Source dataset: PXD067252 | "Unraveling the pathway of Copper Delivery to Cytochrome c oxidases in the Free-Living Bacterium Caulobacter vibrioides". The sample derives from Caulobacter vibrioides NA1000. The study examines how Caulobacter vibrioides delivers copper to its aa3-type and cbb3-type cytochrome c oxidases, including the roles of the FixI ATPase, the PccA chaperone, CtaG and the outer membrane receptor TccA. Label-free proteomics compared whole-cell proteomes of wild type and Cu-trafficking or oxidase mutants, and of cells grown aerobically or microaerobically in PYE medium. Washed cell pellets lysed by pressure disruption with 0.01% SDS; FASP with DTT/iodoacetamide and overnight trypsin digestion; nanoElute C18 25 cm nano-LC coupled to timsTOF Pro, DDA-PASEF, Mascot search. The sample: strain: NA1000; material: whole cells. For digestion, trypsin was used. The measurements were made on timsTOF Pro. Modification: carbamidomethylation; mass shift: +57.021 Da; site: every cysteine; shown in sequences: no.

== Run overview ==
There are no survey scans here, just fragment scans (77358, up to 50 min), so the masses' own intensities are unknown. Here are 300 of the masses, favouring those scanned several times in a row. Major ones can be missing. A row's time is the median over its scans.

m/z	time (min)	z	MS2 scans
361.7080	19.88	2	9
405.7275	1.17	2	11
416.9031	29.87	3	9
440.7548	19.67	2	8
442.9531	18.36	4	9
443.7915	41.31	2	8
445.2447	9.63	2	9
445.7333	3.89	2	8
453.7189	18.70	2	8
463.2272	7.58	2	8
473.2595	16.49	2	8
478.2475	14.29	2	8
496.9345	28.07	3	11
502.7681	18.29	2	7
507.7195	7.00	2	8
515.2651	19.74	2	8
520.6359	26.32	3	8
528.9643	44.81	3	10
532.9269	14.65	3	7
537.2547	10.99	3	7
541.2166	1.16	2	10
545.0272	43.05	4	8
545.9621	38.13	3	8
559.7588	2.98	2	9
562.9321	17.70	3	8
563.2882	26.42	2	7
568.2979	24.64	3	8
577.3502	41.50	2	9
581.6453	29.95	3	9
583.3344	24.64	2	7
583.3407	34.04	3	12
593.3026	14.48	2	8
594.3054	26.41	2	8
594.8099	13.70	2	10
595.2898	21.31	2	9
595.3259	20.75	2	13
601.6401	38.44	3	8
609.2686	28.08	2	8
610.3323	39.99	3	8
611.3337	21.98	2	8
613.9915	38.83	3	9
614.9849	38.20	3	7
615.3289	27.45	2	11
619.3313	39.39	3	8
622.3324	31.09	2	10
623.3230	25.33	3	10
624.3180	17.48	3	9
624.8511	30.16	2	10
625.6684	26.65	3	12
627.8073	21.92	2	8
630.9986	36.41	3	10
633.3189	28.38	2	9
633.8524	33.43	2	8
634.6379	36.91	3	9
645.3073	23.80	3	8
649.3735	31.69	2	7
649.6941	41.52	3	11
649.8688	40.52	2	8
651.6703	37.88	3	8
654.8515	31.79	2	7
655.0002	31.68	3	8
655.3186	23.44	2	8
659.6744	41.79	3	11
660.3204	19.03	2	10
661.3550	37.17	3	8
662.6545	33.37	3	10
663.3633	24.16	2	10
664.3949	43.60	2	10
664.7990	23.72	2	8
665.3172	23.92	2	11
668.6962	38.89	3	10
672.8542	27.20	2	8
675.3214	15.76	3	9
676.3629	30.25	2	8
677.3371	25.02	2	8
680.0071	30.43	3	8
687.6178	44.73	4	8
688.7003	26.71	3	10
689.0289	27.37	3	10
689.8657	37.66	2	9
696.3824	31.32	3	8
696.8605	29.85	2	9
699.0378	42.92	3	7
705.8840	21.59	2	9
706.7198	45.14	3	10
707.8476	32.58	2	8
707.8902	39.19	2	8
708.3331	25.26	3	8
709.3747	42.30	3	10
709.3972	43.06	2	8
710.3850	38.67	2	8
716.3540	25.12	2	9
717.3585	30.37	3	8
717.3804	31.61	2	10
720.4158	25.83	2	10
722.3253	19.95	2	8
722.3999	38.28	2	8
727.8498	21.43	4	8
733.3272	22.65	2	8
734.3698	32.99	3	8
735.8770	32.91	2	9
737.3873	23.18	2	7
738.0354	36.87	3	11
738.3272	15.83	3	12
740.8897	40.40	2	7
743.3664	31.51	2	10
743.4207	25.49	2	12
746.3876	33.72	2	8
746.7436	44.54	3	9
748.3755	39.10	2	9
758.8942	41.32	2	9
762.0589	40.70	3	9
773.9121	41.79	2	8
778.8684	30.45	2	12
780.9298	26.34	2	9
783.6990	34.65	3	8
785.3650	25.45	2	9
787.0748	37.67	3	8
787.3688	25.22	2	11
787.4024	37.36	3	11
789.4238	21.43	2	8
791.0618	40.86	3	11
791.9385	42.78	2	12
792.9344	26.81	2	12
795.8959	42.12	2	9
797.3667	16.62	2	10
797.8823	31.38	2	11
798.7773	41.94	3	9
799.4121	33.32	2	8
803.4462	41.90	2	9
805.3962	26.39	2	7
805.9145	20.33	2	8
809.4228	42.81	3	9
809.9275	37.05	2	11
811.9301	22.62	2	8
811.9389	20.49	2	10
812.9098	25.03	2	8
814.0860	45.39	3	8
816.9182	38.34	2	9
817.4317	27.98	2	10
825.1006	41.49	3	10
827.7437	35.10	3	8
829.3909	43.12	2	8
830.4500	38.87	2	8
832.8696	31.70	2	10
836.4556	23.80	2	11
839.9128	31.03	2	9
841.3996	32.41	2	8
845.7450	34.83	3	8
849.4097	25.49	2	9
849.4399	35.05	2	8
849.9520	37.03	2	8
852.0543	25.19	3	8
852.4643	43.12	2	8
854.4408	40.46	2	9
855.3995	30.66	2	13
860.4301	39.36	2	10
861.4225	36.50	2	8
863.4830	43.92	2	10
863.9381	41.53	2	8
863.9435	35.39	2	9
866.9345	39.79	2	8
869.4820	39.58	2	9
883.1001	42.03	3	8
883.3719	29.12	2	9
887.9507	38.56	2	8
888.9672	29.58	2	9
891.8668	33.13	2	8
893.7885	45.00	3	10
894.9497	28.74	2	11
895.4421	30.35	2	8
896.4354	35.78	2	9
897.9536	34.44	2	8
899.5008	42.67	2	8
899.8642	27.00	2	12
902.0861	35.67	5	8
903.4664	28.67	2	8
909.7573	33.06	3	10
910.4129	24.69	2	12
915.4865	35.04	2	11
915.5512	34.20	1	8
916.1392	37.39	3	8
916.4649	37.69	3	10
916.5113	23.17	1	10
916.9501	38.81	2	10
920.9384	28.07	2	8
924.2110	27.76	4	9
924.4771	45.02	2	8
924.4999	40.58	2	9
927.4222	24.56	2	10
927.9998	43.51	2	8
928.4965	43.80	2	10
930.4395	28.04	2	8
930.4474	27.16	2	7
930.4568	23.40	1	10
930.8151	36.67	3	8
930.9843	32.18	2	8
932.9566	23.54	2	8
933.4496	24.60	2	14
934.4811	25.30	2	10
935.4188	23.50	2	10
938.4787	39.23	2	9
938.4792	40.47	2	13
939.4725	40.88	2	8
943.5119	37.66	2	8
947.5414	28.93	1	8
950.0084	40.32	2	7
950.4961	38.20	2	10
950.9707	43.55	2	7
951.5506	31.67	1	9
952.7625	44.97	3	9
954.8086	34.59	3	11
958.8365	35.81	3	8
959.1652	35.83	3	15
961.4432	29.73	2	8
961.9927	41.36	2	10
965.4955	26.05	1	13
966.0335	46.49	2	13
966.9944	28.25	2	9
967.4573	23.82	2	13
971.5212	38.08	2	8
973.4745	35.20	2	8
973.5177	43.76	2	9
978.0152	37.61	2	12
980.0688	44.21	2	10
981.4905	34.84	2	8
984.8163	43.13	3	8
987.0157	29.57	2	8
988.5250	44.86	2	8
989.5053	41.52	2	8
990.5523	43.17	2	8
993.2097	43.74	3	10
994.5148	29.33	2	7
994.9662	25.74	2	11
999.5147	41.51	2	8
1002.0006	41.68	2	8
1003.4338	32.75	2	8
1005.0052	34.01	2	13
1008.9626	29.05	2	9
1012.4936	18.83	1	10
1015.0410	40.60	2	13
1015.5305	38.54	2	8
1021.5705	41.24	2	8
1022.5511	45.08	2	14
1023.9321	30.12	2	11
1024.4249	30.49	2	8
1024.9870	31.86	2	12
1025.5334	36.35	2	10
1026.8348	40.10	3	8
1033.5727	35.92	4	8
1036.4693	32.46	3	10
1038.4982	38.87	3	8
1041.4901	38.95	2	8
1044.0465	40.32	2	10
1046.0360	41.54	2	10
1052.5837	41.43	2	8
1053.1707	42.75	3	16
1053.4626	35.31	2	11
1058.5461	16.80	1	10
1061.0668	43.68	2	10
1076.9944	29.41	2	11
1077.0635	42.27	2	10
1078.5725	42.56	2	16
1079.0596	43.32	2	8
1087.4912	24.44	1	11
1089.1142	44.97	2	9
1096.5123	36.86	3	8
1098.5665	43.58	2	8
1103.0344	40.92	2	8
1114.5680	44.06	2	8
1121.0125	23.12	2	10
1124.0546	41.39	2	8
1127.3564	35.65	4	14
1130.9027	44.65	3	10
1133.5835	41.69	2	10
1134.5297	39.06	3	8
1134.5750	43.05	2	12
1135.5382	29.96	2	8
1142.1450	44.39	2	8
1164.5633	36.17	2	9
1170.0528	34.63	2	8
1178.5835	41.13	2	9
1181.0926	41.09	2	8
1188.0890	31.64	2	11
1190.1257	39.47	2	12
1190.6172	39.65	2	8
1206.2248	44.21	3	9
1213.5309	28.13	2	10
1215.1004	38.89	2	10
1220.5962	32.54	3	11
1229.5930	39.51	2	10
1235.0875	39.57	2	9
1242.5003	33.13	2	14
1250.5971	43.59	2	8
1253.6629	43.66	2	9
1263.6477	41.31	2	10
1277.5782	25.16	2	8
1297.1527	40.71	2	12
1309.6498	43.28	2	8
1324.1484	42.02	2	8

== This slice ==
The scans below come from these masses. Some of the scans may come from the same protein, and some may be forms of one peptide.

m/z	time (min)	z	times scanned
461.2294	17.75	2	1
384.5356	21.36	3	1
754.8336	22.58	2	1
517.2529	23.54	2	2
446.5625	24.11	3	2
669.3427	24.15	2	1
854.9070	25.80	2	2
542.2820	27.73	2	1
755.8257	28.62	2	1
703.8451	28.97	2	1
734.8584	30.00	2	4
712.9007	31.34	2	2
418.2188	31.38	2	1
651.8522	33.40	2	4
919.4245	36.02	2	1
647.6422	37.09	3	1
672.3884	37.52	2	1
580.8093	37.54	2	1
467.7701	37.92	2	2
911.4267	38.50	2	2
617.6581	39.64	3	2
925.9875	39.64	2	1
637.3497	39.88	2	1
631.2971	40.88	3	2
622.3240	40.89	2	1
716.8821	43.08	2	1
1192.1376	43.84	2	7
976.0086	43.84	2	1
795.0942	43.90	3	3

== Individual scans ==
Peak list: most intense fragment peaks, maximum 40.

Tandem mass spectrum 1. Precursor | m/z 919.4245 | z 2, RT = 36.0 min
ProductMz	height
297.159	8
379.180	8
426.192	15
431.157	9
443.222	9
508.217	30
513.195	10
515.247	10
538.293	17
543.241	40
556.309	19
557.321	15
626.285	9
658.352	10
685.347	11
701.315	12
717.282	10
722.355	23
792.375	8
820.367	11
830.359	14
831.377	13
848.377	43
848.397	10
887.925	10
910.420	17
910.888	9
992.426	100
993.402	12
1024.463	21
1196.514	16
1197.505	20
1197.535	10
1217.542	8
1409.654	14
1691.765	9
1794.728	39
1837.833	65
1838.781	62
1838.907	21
Best candidate: NVTQLEECAATLEGM(ox)R (0.99)
From: Lipoprotein (CCNA_01534, A0A0H3C865)
Peak assignments: y(3) at 379.180, y(4) at 508.217, y(6) at 722.355, y(9) at 1024.463, b(4) at 443.222, b(5) at 556.309, b(6) at 685.347, b(11) at 1217.542, y(6)-CH4SO at 658.352, b(3)-H2O at 297.159, b(4)-NH3 at 426.192, b(5)-H2O at 538.293, precursor-H2O++ at 910.420, precursor at 1837.833
Apparently also in the isolation window: GDDAALTGFPGGPYDACR, charge 2, m/z 920.41; its peaks: b(6) at 543.241, b(9) at 848.377, y(9) at 992.426, y(11) at 1196.514

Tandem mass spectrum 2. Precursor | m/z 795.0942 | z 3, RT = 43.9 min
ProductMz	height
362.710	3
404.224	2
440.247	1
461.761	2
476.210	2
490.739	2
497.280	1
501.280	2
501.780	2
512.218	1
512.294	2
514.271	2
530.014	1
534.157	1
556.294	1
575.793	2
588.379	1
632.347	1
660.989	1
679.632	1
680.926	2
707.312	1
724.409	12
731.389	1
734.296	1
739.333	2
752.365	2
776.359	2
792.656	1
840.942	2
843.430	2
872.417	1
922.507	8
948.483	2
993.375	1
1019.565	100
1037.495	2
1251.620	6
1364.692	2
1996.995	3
Best candidate: LTPYNTYLIDGLPPTPIANPGR (0.60)
From: Endolytic murein transglycosylase (mltG, A0A0H3C7B6), if the peptide is right
Peak assignments: y(5) at 514.271, y(7) at 724.409, y(7)++ at 362.710, y(9) at 922.507, y(9)++ at 461.761, y(10) at 1019.565, b(11) at 1251.620, b(12) at 1364.692, y(8)-H2O++ at 404.224, y(10)-H2O++ at 501.280, y(10)-NH3++ at 501.780, b(8)-H2O at 948.483, int(TPYN) at 476.210, int(PYNTYL) at 752.365

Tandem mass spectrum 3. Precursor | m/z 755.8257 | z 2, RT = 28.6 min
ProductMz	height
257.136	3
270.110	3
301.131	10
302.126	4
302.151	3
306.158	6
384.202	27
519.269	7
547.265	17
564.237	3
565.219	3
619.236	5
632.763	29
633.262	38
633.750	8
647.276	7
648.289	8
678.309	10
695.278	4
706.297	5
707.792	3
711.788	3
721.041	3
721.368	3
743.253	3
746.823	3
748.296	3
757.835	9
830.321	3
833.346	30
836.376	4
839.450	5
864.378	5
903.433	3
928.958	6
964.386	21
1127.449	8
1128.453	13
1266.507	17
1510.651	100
Best candidate: VFHYMGEPDEMR (0.99)
From: 4-deoxy-L-threo-5-hexosulose-uronate ketol-isomerase (kduI, B8H5V5)
Peak assignments: y(2) at 306.158, y(5) at 647.276, y(7) at 833.346, y(8) at 964.386, y(9) at 1127.449, y(9)++ at 564.237, y(10)++ at 632.763, y(11)++ at 706.297, b(3) at 384.202, b(4) at 547.265, b(5) at 678.309, b(7) at 864.378, a(4) at 519.269, a(7) at 836.376, precursor-H2O++ at 746.823, precursor at 1510.651, y(10)++ 13C at 633.262

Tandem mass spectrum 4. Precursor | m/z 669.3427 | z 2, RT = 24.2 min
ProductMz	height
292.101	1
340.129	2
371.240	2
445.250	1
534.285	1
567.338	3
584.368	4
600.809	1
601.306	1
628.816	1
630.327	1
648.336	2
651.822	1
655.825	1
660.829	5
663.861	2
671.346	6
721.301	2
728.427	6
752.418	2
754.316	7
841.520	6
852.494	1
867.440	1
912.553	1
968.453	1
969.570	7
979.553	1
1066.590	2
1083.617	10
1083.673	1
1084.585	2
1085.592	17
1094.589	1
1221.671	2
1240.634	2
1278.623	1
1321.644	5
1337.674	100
Best candidate: HDSLWDGRPVR (0.99)
From: Two-component response regulator chvI (chvI, A0A0H3C437)
Peak assignments: y(3) at 371.240, y(5) at 584.368, y(9) at 1085.592, y(10)++ at 600.809, b(3) at 340.129, b(6) at 754.316, y(5)-NH3 at 567.338, y(9)-H2O++ at 534.285, precursor-NH3++ at 660.829, precursor at 1337.674, y(10)++ 13C at 601.306

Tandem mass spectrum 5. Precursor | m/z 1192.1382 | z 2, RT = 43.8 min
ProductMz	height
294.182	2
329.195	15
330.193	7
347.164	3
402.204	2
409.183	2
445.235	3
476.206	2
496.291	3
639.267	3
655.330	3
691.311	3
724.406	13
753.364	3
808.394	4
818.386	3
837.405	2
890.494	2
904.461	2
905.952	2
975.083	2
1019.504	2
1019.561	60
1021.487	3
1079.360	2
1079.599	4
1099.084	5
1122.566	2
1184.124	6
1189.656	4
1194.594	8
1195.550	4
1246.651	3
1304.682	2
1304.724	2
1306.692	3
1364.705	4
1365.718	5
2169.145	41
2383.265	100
Best candidate: LTPYNTYLIDGLPPTPIANPGR (0.90)
From: Endolytic murein transglycosylase (mltG, A0A0H3C7B6)
Peak assignments: y(3) at 329.195, y(7) at 724.406, y(10) at 1019.561, y(12) at 1189.656, y(13) at 1304.682, y(20) at 2169.145, b(10) at 1194.594, b(12) at 1364.705, b(3)-H2O at 294.182, precursor at 2383.265, b(12) 13C at 1365.718

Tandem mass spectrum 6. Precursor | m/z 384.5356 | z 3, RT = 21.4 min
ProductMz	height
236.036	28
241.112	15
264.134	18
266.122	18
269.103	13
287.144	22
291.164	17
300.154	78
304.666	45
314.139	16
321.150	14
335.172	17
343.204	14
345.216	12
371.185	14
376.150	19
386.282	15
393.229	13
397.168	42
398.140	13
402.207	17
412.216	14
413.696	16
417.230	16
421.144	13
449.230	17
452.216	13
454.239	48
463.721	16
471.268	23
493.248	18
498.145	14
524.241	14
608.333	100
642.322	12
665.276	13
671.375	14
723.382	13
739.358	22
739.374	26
Best candidate: LLGEMHQPAR (0.90)
From: protein O-GlcNAc transferase (CCNA_01164, A0A0H3C799)
Peak assignments: y(3) at 343.204, y(4) at 471.268, y(5) at 608.333, y(5)++ at 304.666, y(6) at 739.374, y(4)-NH3 at 454.239, int(LGE) at 300.154, int(MHQ) at 397.168

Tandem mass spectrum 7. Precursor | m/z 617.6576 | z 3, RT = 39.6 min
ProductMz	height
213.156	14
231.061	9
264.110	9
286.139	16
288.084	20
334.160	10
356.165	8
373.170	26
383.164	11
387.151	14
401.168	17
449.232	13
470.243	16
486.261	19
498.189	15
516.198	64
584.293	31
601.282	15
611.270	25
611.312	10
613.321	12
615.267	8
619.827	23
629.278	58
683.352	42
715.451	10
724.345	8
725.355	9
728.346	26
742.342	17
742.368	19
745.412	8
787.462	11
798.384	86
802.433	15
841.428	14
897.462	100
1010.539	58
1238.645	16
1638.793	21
Best candidate: IVDDGIDILVDVNGHTR (0.99)
From: protein O-GlcNAc transferase (CCNA_01164, A0A0H3C799)
Peak assignments: y(4) at 470.243, y(5) at 584.293, y(6) at 683.352, y(7) at 798.384, y(8) at 897.462, y(8)++ at 449.232, y(9) at 1010.539, y(11) at 1238.645, y(11)++ at 619.827, y(15) at 1638.793, b(2) at 213.156, b(6) at 613.321, b(7) at 728.346, b(8) at 841.428, y(11)-NH3++ at 611.312, int(DD) at 231.061, int(DGI) at 286.139, int(DDG) at 288.084, int(VDDG) at 387.151, int(DDGI) at 401.168

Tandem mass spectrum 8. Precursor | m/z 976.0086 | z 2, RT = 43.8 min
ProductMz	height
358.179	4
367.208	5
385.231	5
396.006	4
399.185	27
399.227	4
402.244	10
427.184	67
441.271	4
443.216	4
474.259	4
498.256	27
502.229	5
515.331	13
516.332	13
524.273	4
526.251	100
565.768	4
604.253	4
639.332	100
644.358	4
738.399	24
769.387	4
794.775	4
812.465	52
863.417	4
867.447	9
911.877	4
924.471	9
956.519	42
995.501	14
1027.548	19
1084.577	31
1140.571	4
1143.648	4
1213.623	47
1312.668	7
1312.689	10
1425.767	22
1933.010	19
Best candidate: (pyro)-QSDLVIVEGAGSPAEINLR (0.99)
From: Cobyric acid synthase (cobQ, A0A0H3C8A6)
Peak assignments: y(3) at 402.244, y(4) at 515.331, y(7) at 812.465, y(9) at 956.519, y(10) at 1027.548, y(11) at 1084.577, y(12) at 1213.623, y(13) at 1312.689, y(14) at 1425.767, b(4) at 427.184, b(5) at 526.251, b(6) at 639.332, b(7) at 738.399, b(8) at 867.447, b(9) at 924.471, b(10) at 995.501, a(4) at 399.185, a(5) at 498.256, int(IVEG) at 399.227, int(DLVI) at 441.271

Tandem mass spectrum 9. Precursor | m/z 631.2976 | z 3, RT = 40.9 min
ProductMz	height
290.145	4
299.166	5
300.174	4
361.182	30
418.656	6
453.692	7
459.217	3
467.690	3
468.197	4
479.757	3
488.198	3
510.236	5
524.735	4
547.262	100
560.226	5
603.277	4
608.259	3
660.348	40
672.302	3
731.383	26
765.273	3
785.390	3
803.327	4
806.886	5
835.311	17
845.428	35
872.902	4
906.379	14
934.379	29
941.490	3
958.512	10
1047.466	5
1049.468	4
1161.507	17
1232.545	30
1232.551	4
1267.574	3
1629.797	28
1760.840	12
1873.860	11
Best candidate: MMDDRDAVLNALWADR (0.99)
From: Endolytic murein transglycosylase (mltG, A0A0H3C7B6)
Peak assignments: y(2) at 290.145, y(3) at 361.182, y(4) at 547.262, y(5) at 660.348, y(6) at 731.383, y(7) at 845.428, y(8) at 958.512, y(8)++ at 479.757, y(14) at 1629.797, y(15) at 1760.840, b(7) at 835.311, b(8) at 934.379, b(8)++ at 467.690, b(9) at 1047.466, b(10) at 1161.507, b(11) at 1232.545, y(8)-NH3 at 941.490, y(14)-NH3++ at 806.886, b(11)-NH3++ at 608.259, a(8) at 906.379, int(LW) at 300.174

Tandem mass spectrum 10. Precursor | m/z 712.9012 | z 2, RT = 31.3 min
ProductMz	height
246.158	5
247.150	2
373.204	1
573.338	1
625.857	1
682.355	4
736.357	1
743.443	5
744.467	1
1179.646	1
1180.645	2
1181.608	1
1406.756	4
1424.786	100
Best candidate: RLPAEDAVVLDAR (0.90)
From: Cobyric acid synthase (cobQ, A0A0H3C8A6)
Peak assignments: y(2) at 246.158, y(5) at 573.338, y(7) at 743.443, b(6) at 682.355, b(11) at 1179.646, precursor at 1424.786

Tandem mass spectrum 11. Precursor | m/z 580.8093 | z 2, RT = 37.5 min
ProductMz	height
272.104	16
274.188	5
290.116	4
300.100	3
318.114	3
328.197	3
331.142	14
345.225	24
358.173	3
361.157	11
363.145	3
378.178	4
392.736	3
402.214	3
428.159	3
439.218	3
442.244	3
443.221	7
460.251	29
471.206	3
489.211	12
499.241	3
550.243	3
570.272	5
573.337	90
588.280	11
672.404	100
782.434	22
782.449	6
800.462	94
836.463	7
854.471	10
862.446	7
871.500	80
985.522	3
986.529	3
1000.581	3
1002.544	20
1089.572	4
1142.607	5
Best candidate: ASMAQVLDAVR (0.99)
From: Endolytic murein transglycosylase (mltG, A0A0H3C7B6)
Peak assignments: y(2) at 274.188, y(3) at 345.225, y(4) at 460.251, y(5) at 573.337, y(6) at 672.404, y(7) at 800.462, y(8) at 871.500, y(9) at 1002.544, y(10) at 1089.572, b(3) at 290.116, b(4) at 361.157, b(5) at 489.211, b(6) at 588.280, y(3)-NH3 at 328.197, y(4)-H2O at 442.244, y(4)-NH3 at 443.221, y(7)-H2O at 782.449, y(8)-NH3 at 854.471, y(9)-NH3 at 985.522, b(3)-H2O at 272.104, b(5)-H2O at 471.206, b(6)-H2O at 570.272, int(MAQ) at 331.142, y(9)-NH3 13C at 986.529

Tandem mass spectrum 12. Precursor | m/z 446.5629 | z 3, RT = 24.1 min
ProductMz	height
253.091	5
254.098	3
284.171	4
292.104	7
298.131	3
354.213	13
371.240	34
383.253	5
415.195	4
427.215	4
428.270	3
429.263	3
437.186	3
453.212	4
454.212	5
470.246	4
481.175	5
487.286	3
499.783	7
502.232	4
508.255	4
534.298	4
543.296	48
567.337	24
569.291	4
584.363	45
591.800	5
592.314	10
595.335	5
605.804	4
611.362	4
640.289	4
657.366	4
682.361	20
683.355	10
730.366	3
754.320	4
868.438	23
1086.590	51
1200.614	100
Same neutral mass as scan 4, at another charge and at about the same time. The peaks in common include that scan's b(6), y(3) and y(5).
Best candidate: HDSLWDGRPVR (0.99)
From: Two-component response regulator chvI (chvI, A0A0H3C437)
Peak assignments: y(3) at 371.240, y(5) at 584.363, y(8)++ at 499.783, y(9)++ at 543.296, y(10) at 1200.614, b(2) at 253.091, b(4) at 453.212, b(6) at 754.320, y(3)-NH3 at 354.213, y(5)-NH3 at 567.337, y(5)-NH3++ at 284.171, y(6)-NH3 at 682.361, y(7)-NH3 at 868.438, y(9)-H2O++ at 534.298, y(10)-H2O++ at 591.800, int(LWD) at 415.195, int(DSLW) at 502.232

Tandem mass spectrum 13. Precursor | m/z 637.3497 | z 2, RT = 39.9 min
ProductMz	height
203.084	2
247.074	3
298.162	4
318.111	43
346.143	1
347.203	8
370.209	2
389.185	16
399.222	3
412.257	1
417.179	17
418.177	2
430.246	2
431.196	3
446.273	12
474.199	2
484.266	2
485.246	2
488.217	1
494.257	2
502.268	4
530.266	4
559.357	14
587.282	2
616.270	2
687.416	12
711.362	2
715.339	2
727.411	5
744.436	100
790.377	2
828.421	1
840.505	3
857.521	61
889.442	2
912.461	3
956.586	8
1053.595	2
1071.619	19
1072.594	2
Best candidate: AMDVIGQLVATR (0.99)
From: protein O-GlcNAc transferase (CCNA_01164, A0A0H3C799)
Peak assignments: y(3) at 347.203, y(4) at 446.273, y(5) at 559.357, y(6) at 687.416, y(7) at 744.436, y(8) at 857.521, y(9) at 956.586, y(10) at 1071.619, b(2) at 203.084, b(3) at 318.111, b(4) at 417.179, b(5) at 530.266, b(6) at 587.282, b(7) at 715.339, b(8) at 828.421, y(7)-NH3 at 727.411, y(8)-NH3 at 840.505, y(10)-H2O at 1053.595, a(4) at 389.185, a(5) at 502.268, int(MD) at 247.074, int(MDV) at 346.143, int(IGQL) at 412.257

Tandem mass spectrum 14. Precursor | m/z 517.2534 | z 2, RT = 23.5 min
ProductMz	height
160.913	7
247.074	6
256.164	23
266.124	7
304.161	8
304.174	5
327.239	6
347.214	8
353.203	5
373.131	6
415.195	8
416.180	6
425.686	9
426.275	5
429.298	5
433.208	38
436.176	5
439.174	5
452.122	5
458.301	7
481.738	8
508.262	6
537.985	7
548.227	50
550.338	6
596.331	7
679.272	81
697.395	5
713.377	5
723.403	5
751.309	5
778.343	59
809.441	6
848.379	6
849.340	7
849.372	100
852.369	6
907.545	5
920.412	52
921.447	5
Best candidate: LAAGCKEER (0.90)
From: Enoyl-CoA hydratase/isomerase family protein (CCNA_01890, A0A0H3C9C7)
Peak assignments: y(2) at 304.161, y(3) at 433.208, y(6) at 778.343, y(7) at 849.372, y(8) at 920.412, b(3) at 256.164, y(3)-H2O at 415.195, y(3)-NH3 at 416.180, precursor-H2O++ at 508.262

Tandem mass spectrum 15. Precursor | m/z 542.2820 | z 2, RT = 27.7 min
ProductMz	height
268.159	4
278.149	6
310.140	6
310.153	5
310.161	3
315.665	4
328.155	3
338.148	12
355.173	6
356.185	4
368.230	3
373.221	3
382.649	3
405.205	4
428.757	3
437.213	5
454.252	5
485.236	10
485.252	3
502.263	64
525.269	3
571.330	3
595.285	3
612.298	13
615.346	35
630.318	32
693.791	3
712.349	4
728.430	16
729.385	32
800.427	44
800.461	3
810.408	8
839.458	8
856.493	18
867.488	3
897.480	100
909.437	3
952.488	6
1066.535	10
Best candidate: WPAVQPTER (0.99)
From: protein O-GlcNAc transferase (CCNA_01164, A0A0H3C799)
Peak assignments: y(3) at 405.205, y(4) at 502.263, y(5) at 630.318, y(5)++ at 315.665, y(6) at 729.385, y(7) at 800.427, y(8) at 897.480, b(3) at 355.173, b(4) at 454.252, b(8) at 909.437, y(4)-NH3 at 485.236, y(5)-H2O at 612.298, y(6)-NH3 at 712.349

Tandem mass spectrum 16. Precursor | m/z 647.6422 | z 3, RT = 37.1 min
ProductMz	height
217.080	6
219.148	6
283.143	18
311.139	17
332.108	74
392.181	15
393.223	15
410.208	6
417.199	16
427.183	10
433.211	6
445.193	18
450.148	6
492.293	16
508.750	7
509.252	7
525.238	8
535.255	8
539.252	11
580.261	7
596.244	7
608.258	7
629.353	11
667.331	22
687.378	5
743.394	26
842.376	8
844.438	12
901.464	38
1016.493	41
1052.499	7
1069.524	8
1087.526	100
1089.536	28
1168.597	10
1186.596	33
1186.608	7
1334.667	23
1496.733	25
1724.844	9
Best candidate: SEDLYFVADGTGGHVFAR (0.99)
From: Endolytic murein transglycosylase (mltG, A0A0H3C7B6)
Peak assignments: y(3) at 393.223, y(4) at 492.293, y(5) at 629.353, y(7) at 743.394, y(8) at 844.438, y(9) at 901.464, y(10) at 1016.493, y(10)++ at 508.750, y(11) at 1087.526, y(12) at 1186.596, y(13)++ at 667.331, y(14) at 1496.733, y(16) at 1724.844, b(2) at 217.080, b(3) at 332.108, b(4) at 445.193, b(5) at 608.258, y(11)-H2O at 1069.524, y(11)-H2O++ at 535.255, y(12)-H2O at 1168.597, b(4)-H2O at 427.183, a(4) at 417.199, a(5) at 580.261, int(YF-CO) at 283.143, int(YF) at 311.139, int(DLY) at 392.181, int(YFV) at 410.208, int(FVAD) at 433.211, int(DLYF) at 539.252, y(10)++ 13C at 509.252

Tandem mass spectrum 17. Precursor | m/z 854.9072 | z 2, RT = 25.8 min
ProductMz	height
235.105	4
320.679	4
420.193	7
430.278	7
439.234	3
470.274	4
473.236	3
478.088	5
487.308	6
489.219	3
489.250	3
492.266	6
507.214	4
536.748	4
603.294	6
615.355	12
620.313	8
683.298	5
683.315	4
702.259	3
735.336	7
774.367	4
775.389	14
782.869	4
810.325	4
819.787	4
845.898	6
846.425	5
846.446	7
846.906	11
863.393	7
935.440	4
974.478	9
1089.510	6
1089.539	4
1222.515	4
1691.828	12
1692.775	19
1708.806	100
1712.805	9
Best candidate: YAGQSLDQACQGAIAR (0.99)
From: Isoaspartyl peptidase (CCNA_00612, A0A0H3C7D4)
Peak assignments: y(4) at 430.278, y(5) at 487.308, y(6) at 615.355, y(7) at 775.389, y(8) at 846.425, y(9) at 974.478, y(10) at 1089.510, b(2) at 235.105, b(4) at 420.193, b(5) at 507.214, b(6) at 620.313, b(7) at 735.336, b(8) at 863.393, b(11) at 1222.515, y(5)-NH3 at 470.274, y(10)-NH3++ at 536.748, b(5)-H2O at 489.219, precursor-H2O++ at 845.898, precursor at 1708.806

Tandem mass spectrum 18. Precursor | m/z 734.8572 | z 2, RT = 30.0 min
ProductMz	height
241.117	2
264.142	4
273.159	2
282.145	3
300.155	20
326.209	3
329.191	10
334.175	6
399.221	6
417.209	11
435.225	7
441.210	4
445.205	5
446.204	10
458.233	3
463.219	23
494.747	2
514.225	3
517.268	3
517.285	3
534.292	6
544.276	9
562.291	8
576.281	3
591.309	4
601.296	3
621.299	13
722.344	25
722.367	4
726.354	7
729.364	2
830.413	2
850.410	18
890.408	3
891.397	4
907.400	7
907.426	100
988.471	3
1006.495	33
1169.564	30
Best candidate: EGIYVGQTYEGPR (0.99)
From: Lipoprotein (CCNA_01534, A0A0H3C865)
Peak assignments: y(3) at 329.191, y(4) at 458.233, y(5) at 621.299, y(6) at 722.344, y(7) at 850.410, y(8) at 907.426, y(9) at 1006.495, y(10) at 1169.564, b(3) at 300.155, b(4) at 463.219, b(5) at 562.291, y(4)-NH3 at 441.210, y(8)-NH3 at 890.408, y(9)-H2O at 988.471, y(9)-H2O++ at 494.747, y(10)-H2O++ at 576.281, b(3)-H2O at 282.145, b(4)-H2O at 445.205, b(5)-H2O at 544.276, b(6)-H2O at 601.296, b(7)-H2O at 729.364, b(8)-H2O at 830.413, a(4) at 435.225, a(5) at 534.292, precursor-NH3++ at 726.354, int(GIY) at 334.175

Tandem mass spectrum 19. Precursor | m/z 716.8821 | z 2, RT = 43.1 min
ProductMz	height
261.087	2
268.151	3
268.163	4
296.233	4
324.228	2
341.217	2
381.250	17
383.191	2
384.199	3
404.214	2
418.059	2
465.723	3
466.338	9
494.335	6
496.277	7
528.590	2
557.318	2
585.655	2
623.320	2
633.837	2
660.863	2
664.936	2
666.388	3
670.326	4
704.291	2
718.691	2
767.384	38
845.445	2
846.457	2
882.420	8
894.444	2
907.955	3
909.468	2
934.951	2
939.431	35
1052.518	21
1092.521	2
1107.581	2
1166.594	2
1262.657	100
Best candidate: GLPLIGDPANFYR (0.99)
From: Isoaspartyl peptidase (CCNA_00612, A0A0H3C7D4)
Peak assignments: y(5) at 670.326, y(6) at 767.384, y(6)++ at 384.199, y(7) at 882.420, y(8) at 939.431, y(9) at 1052.518, y(11) at 1262.657, b(3) at 268.163, b(4) at 381.250, b(5) at 494.335, b(7) at 666.388, y(11)-NH3++ at 623.320, a(5) at 466.338, int(LPL) at 324.228, int(IGDP) at 383.191, int(PLIGD) at 496.277

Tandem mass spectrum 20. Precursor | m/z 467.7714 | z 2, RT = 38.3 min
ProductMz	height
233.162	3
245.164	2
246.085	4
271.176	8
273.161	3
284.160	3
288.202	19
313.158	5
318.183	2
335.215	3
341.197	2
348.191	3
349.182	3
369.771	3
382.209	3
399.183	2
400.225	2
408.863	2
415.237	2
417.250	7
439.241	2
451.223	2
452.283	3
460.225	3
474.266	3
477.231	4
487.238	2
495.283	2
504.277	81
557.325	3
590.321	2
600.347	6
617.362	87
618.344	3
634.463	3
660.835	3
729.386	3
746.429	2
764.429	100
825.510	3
Best candidate: GIFLSELR (0.99)
From: Endolytic murein transglycosylase (mltG, A0A0H3C7B6)
Peak assignments: y(2) at 288.202, y(3) at 417.250, y(4) at 504.277, y(5) at 617.362, y(6) at 764.429, b(3) at 318.183, y(2)-NH3 at 271.176, int(FLS) at 348.191, int(FLSE) at 477.231

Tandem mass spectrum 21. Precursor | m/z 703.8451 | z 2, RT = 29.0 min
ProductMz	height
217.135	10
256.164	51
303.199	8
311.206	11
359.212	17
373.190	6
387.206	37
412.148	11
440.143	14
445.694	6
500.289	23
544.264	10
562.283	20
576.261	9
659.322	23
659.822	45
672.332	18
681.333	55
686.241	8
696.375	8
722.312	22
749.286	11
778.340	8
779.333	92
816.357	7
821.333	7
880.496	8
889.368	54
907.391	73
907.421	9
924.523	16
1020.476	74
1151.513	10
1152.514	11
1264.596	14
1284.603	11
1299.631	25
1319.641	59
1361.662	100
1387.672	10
Best candidate: AALMIQGCGSDVGK (0.99)
From: Cobyric acid synthase (cobQ, A0A0H3C8A6)
Peak assignments: y(3) at 303.199, y(6) at 562.283, y(7) at 722.312, y(8) at 779.333, y(9) at 907.391, y(10) at 1020.476, y(11) at 1151.513, y(11)++ at 576.261, y(12) at 1264.596, b(3) at 256.164, b(4) at 387.206, b(5) at 500.289, y(13)-H2O++ at 659.322, a(4) at 359.212, int(MIQ) at 373.190, y(11) 13C at 1152.514

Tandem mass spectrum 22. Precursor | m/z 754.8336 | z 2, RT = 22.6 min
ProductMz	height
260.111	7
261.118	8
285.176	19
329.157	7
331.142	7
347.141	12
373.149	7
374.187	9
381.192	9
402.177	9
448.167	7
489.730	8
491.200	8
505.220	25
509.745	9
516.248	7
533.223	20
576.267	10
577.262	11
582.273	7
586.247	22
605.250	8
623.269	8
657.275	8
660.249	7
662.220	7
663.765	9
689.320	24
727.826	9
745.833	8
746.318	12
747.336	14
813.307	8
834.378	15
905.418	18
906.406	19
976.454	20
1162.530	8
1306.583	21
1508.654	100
Best candidate: MAGSWAASGYQDHK (0.99)
From: a variant or close relative of Cobyric acid synthase (cobQ, A0A0H3C8A6)
Peak assignments: y(6) at 747.336, y(7) at 834.378, y(8) at 905.418, y(9) at 976.454, y(10) at 1162.530, y(12) at 1306.583, y(13)++ at 689.320, b(3) at 260.111, b(4) at 347.141, b(5) at 533.223, y(3)-H2O at 381.192, b(6)-H2O at 586.247, b(7)-H2O at 657.275, precursor-H2O++ at 745.833, precursor-NH3++ at 746.318, int(GSW) at 331.142, int(AGSW) at 402.177

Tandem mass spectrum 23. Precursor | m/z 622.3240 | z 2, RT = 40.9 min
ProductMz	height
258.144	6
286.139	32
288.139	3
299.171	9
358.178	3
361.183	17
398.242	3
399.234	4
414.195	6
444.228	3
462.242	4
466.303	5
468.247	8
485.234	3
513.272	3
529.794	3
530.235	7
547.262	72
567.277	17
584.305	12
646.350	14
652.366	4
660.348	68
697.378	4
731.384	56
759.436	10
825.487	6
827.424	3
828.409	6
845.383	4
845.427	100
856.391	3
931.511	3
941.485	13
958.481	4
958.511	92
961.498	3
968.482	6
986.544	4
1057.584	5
Compared with scan 9, this peptide measures about 648.24 Da lighter. Recurring here: that scan's y(3), y(4), y(5), y(6), y(7) and y(8). Moved by the same mass: scan 9's b(8) to 286.139 (b(3) here), b(10) to 513.272 (b(5) here), b(11) to 584.305 (b(6) here).
Best candidate: DAVLNALWADR (0.99)
From: Endolytic murein transglycosylase (mltG, A0A0H3C7B6)
Peak assignments: y(3) at 361.183, y(4) at 547.262, y(5) at 660.348, y(6) at 731.384, y(7) at 845.427, y(8) at 958.511, y(9) at 1057.584, b(3) at 286.139, b(5) at 513.272, b(6) at 584.305, y(4)-NH3 at 530.235, y(7)-H2O at 827.424, y(7)-NH3 at 828.409, y(8)-NH3 at 941.485, b(6)-NH3 at 567.277, a(3) at 258.144, int(LNA) at 299.171, int(AVLN) at 398.242

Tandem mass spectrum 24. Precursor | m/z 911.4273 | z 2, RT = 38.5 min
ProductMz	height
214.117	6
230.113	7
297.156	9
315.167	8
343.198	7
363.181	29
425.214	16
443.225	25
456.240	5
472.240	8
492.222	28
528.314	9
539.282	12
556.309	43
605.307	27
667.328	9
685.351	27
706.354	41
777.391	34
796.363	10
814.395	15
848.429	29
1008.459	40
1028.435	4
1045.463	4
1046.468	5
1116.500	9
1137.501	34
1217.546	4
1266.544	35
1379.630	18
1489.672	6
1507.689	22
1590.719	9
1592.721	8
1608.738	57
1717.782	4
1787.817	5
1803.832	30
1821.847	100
Against scan 1, the neutral mass is about 15.99 Da lighter. Recurring here: scan 1's b(4), b(5), b(6) and b(11). Moved by the same mass: that scan's y(3) to 363.181, y(4) to 492.222, y(6) to 706.354, y(9) to 1008.459.
Best candidate: NVTQLEECAATLEGMR (0.99)
From: Lipoprotein (CCNA_01534, A0A0H3C865)
Peak assignments: y(3) at 363.181, y(4) at 492.222, y(5) at 605.307, y(6) at 706.354, y(7) at 777.391, y(8) at 848.429, y(9) at 1008.459, y(10) at 1137.501, y(11) at 1266.544, y(12) at 1379.630, y(13) at 1507.689, y(14) at 1608.738, b(2) at 214.117, b(3) at 315.167, b(4) at 443.225, b(5) at 556.309, b(6) at 685.351, b(7) at 814.395, b(9) at 1045.463, b(10) at 1116.500, b(11) at 1217.546, y(13)-H2O at 1489.672, y(14)-H2O at 1590.719, y(14)-NH3++ at 796.363, b(3)-H2O at 297.156, b(4)-H2O at 425.214, b(5)-NH3 at 539.282, b(9)-NH3 at 1028.435, a(5) at 528.314, precursor at 1821.847, int(TQ) at 230.113, int(TQL) at 343.198, int(TQLE) at 472.240, b(9) 13C at 1046.468

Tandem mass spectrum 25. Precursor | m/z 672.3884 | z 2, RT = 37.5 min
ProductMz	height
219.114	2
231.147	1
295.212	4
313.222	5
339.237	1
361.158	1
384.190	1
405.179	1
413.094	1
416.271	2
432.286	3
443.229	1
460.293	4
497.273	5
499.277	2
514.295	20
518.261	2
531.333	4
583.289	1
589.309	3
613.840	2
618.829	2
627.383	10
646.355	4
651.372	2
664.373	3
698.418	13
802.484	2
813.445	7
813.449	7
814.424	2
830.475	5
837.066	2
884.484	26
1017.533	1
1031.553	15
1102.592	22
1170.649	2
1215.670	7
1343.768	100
Best candidate: KLAFADAIPLER (0.99)
From: 4-deoxy-L-threo-5-hexosulose-uronate ketol-isomerase (kduI, B8H5V5)
Peak assignments: y(4) at 514.295, y(5) at 627.383, y(6) at 698.418, y(7) at 813.445, y(8) at 884.484, y(9) at 1031.553, y(10) at 1102.592, y(11) at 1215.670, b(3) at 313.222, b(4) at 460.293, b(5) at 531.333, b(6) at 646.355, b(8) at 830.475, y(4)-NH3 at 497.273, b(3)-H2O at 295.212, b(8)-NH3 at 813.449, a(8) at 802.484, precursor at 1343.768, int(AF) at 219.114, int(AFAD) at 405.179

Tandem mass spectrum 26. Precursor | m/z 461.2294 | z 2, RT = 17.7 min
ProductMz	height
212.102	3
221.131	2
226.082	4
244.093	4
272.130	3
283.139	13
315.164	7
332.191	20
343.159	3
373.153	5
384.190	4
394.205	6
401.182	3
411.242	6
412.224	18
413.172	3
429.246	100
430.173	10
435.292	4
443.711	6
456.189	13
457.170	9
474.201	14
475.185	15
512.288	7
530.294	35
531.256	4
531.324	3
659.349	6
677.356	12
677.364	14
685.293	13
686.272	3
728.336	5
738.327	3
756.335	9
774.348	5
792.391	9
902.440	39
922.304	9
Best candidate: no confident match

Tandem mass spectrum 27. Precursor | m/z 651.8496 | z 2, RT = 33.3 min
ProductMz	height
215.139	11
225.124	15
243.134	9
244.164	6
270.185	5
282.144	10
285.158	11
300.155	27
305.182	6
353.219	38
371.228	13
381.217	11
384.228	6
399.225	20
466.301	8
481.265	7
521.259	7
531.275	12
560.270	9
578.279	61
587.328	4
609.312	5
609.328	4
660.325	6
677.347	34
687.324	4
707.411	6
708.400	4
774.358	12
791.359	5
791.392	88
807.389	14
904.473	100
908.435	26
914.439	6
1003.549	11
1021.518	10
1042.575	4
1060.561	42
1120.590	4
Best candidate: ELGVINVGDTTGK (0.99)
From: 4-deoxy-L-threo-5-hexosulose-uronate ketol-isomerase (kduI, B8H5V5)
Peak assignments: y(3) at 305.182, y(5) at 521.259, y(6) at 578.279, y(7) at 677.347, y(8) at 791.392, y(9) at 904.473, y(10) at 1003.549, y(11) at 1060.561, y(12)++ at 587.328, b(2) at 243.134, b(3) at 300.155, b(4) at 399.225, y(6)-H2O at 560.270, y(7)-NH3 at 660.325, y(8)-NH3 at 774.358, b(2)-H2O at 225.124, b(3)-H2O at 282.144, b(4)-H2O at 381.217, b(6)-NH3 at 609.328, b(7)-H2O at 707.411, b(7)-NH3 at 708.400, a(2) at 215.139, a(4) at 371.228, int(GVIN) at 384.228

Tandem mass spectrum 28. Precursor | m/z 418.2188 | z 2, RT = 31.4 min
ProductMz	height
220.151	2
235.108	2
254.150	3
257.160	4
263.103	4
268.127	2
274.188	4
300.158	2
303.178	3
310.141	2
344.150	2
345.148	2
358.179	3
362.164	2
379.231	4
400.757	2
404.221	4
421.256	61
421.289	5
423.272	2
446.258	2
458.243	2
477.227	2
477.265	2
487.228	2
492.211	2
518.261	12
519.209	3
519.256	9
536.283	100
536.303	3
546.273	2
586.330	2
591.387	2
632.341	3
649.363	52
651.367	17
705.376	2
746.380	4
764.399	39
Best candidate: ADLDFVR (0.99)
From: Cobyric acid synthase (cobQ, A0A0H3C8A6)
Peak assignments: y(2) at 274.188, y(3) at 421.256, y(4) at 536.283, y(5) at 649.363, y(6) at 764.399, b(3) at 300.158, y(2)-NH3 at 257.160, y(4)-NH3 at 519.256, y(5)-NH3 at 632.341, y(6)-H2O at 746.380, int(DF-CO) at 235.108, int(DF) at 263.103

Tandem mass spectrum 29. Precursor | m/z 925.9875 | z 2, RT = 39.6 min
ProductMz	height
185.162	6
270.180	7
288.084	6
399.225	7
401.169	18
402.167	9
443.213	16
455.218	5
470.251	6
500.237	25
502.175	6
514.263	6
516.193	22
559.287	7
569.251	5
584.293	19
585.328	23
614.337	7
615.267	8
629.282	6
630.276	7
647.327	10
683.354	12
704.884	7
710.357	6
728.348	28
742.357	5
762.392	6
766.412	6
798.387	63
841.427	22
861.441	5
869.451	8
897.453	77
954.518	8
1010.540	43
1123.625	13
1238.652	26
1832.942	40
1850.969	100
Same neutral mass as scan 7, in a different charge state and at about the same time. Recurring here: scan 7's b(8), y(4), y(5), y(6), y(7), y(8), y(9) and y(11).
Best candidate: IVDDGIDILVDVNGHTR (0.99)
From: protein O-GlcNAc transferase (CCNA_01164, A0A0H3C799)
Peak assignments: y(4) at 470.251, y(5) at 584.293, y(6) at 683.354, y(7) at 798.387, y(8) at 897.453, y(9) at 1010.540, y(10) at 1123.625, y(11) at 1238.652, y(13)++ at 704.884, y(14)++ at 762.392, y(16)++ at 869.451, b(4) at 443.213, b(5) at 500.237, b(7) at 728.348, b(8) at 841.427, b(9) at 954.518, a(2) at 185.162, precursor at 1850.969, int(DDG) at 288.084, int(GIDI) at 399.225, int(DDGI) at 401.169

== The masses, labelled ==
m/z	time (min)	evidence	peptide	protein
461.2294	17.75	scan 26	not assigned	-
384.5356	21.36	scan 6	LLGEMHQPAR	protein O-GlcNAc transferase (A0A0H3C799)
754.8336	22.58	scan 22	MAGSWAASGYQDHK	a variant or close relative of cobQ
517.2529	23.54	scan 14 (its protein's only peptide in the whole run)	LAAGCKEER	Enoyl-CoA hydratase/isomerase family protein (A0A0H3C9C7) (rests on one peptide)
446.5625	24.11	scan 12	HDSLWDGRPVR	chvI
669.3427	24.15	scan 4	HDSLWDGRPVR	chvI
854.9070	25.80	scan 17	YAGQSLDQACQGAIAR	Isoaspartyl peptidase (A0A0H3C7D4)
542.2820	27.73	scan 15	WPAVQPTER	protein O-GlcNAc transferase (A0A0H3C799)
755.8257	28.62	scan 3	VFHYMGEPDEMR	kduI
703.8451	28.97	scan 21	AALMIQGCGSDVGK	cobQ
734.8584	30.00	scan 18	EGIYVGQTYEGPR	Lipoprotein (A0A0H3C865)
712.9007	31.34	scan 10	RLPAEDAVVLDAR	cobQ
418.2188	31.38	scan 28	ADLDFVR	cobQ
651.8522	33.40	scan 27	ELGVINVGDTTGK	kduI
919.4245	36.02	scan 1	NVTQLEECAATLEGM(ox)R	Lipoprotein (A0A0H3C865)
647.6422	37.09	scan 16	SEDLYFVADGTGGHVFAR	mltG
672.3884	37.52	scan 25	KLAFADAIPLER	kduI
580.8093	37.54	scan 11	ASMAQVLDAVR	mltG
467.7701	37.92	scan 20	GIFLSELR	mltG
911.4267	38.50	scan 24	NVTQLEECAATLEGMR	Lipoprotein (A0A0H3C865)
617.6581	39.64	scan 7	IVDDGIDILVDVNGHTR	protein O-GlcNAc transferase (A0A0H3C799)
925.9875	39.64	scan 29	IVDDGIDILVDVNGHTR	protein O-GlcNAc transferase (A0A0H3C799)
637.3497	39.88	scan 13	AMDVIGQLVATR	protein O-GlcNAc transferase (A0A0H3C799)
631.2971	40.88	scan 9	MMDDRDAVLNALWADR	mltG
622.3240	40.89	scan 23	DAVLNALWADR	mltG
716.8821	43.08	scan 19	GLPLIGDPANFYR	Isoaspartyl peptidase (A0A0H3C7D4)
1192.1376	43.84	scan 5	LTPYNTYLIDGLPPTPIANPGR	mltG
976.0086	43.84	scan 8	(pyro)-QSDLVIVEGAGSPAEINLR	cobQ
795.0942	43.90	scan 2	LTPYNTYLIDGLPPTPIANPGR (uncertain)	mltG, if the peptide is right

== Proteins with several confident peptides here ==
- Scans 1, 18 and 24: 2 peptides of Lipoprotein (CCNA_01534, A0A0H3C865). These scans cover residues 53-68 and 96-108 of its 132 residues.
- Scans 3, 25 and 27: 3 peptides of 4-deoxy-L-threo-5-hexosulose-uronate ketol-isomerase (kduI, B8H5V5). These scans cover residues 79-91, 142-153 and 217-228 of its 279 residues.
- Scans 5, 9, 11, 16, 20 and 23: 6 peptides of Endolytic murein transglycosylase (mltG, A0A0H3C7B6). These scans cover residues 120-130, 192-207, 272-279, 281-302 and 314-331 of its 366 residues. Scan 2 may belong here too.
- Scans 6, 7, 13, 15 and 29: 4 peptides of protein O-GlcNAc transferase (CCNA_01164, A0A0H3C799). These scans cover residues 142-151, 166-177, 183-191 and 322-338 of its 672 residues.
- Scans 8, 10, 21, 22 and 28: 5 peptides of Cobyric acid synthase (cobQ, A0A0H3C8A6) or of its close relatives.
- Scans 17 and 19: 2 peptides of Isoaspartyl peptidase (CCNA_00612, A0A0H3C7D4). These scans cover residues 132-144 and 236-251 of its 294 residues.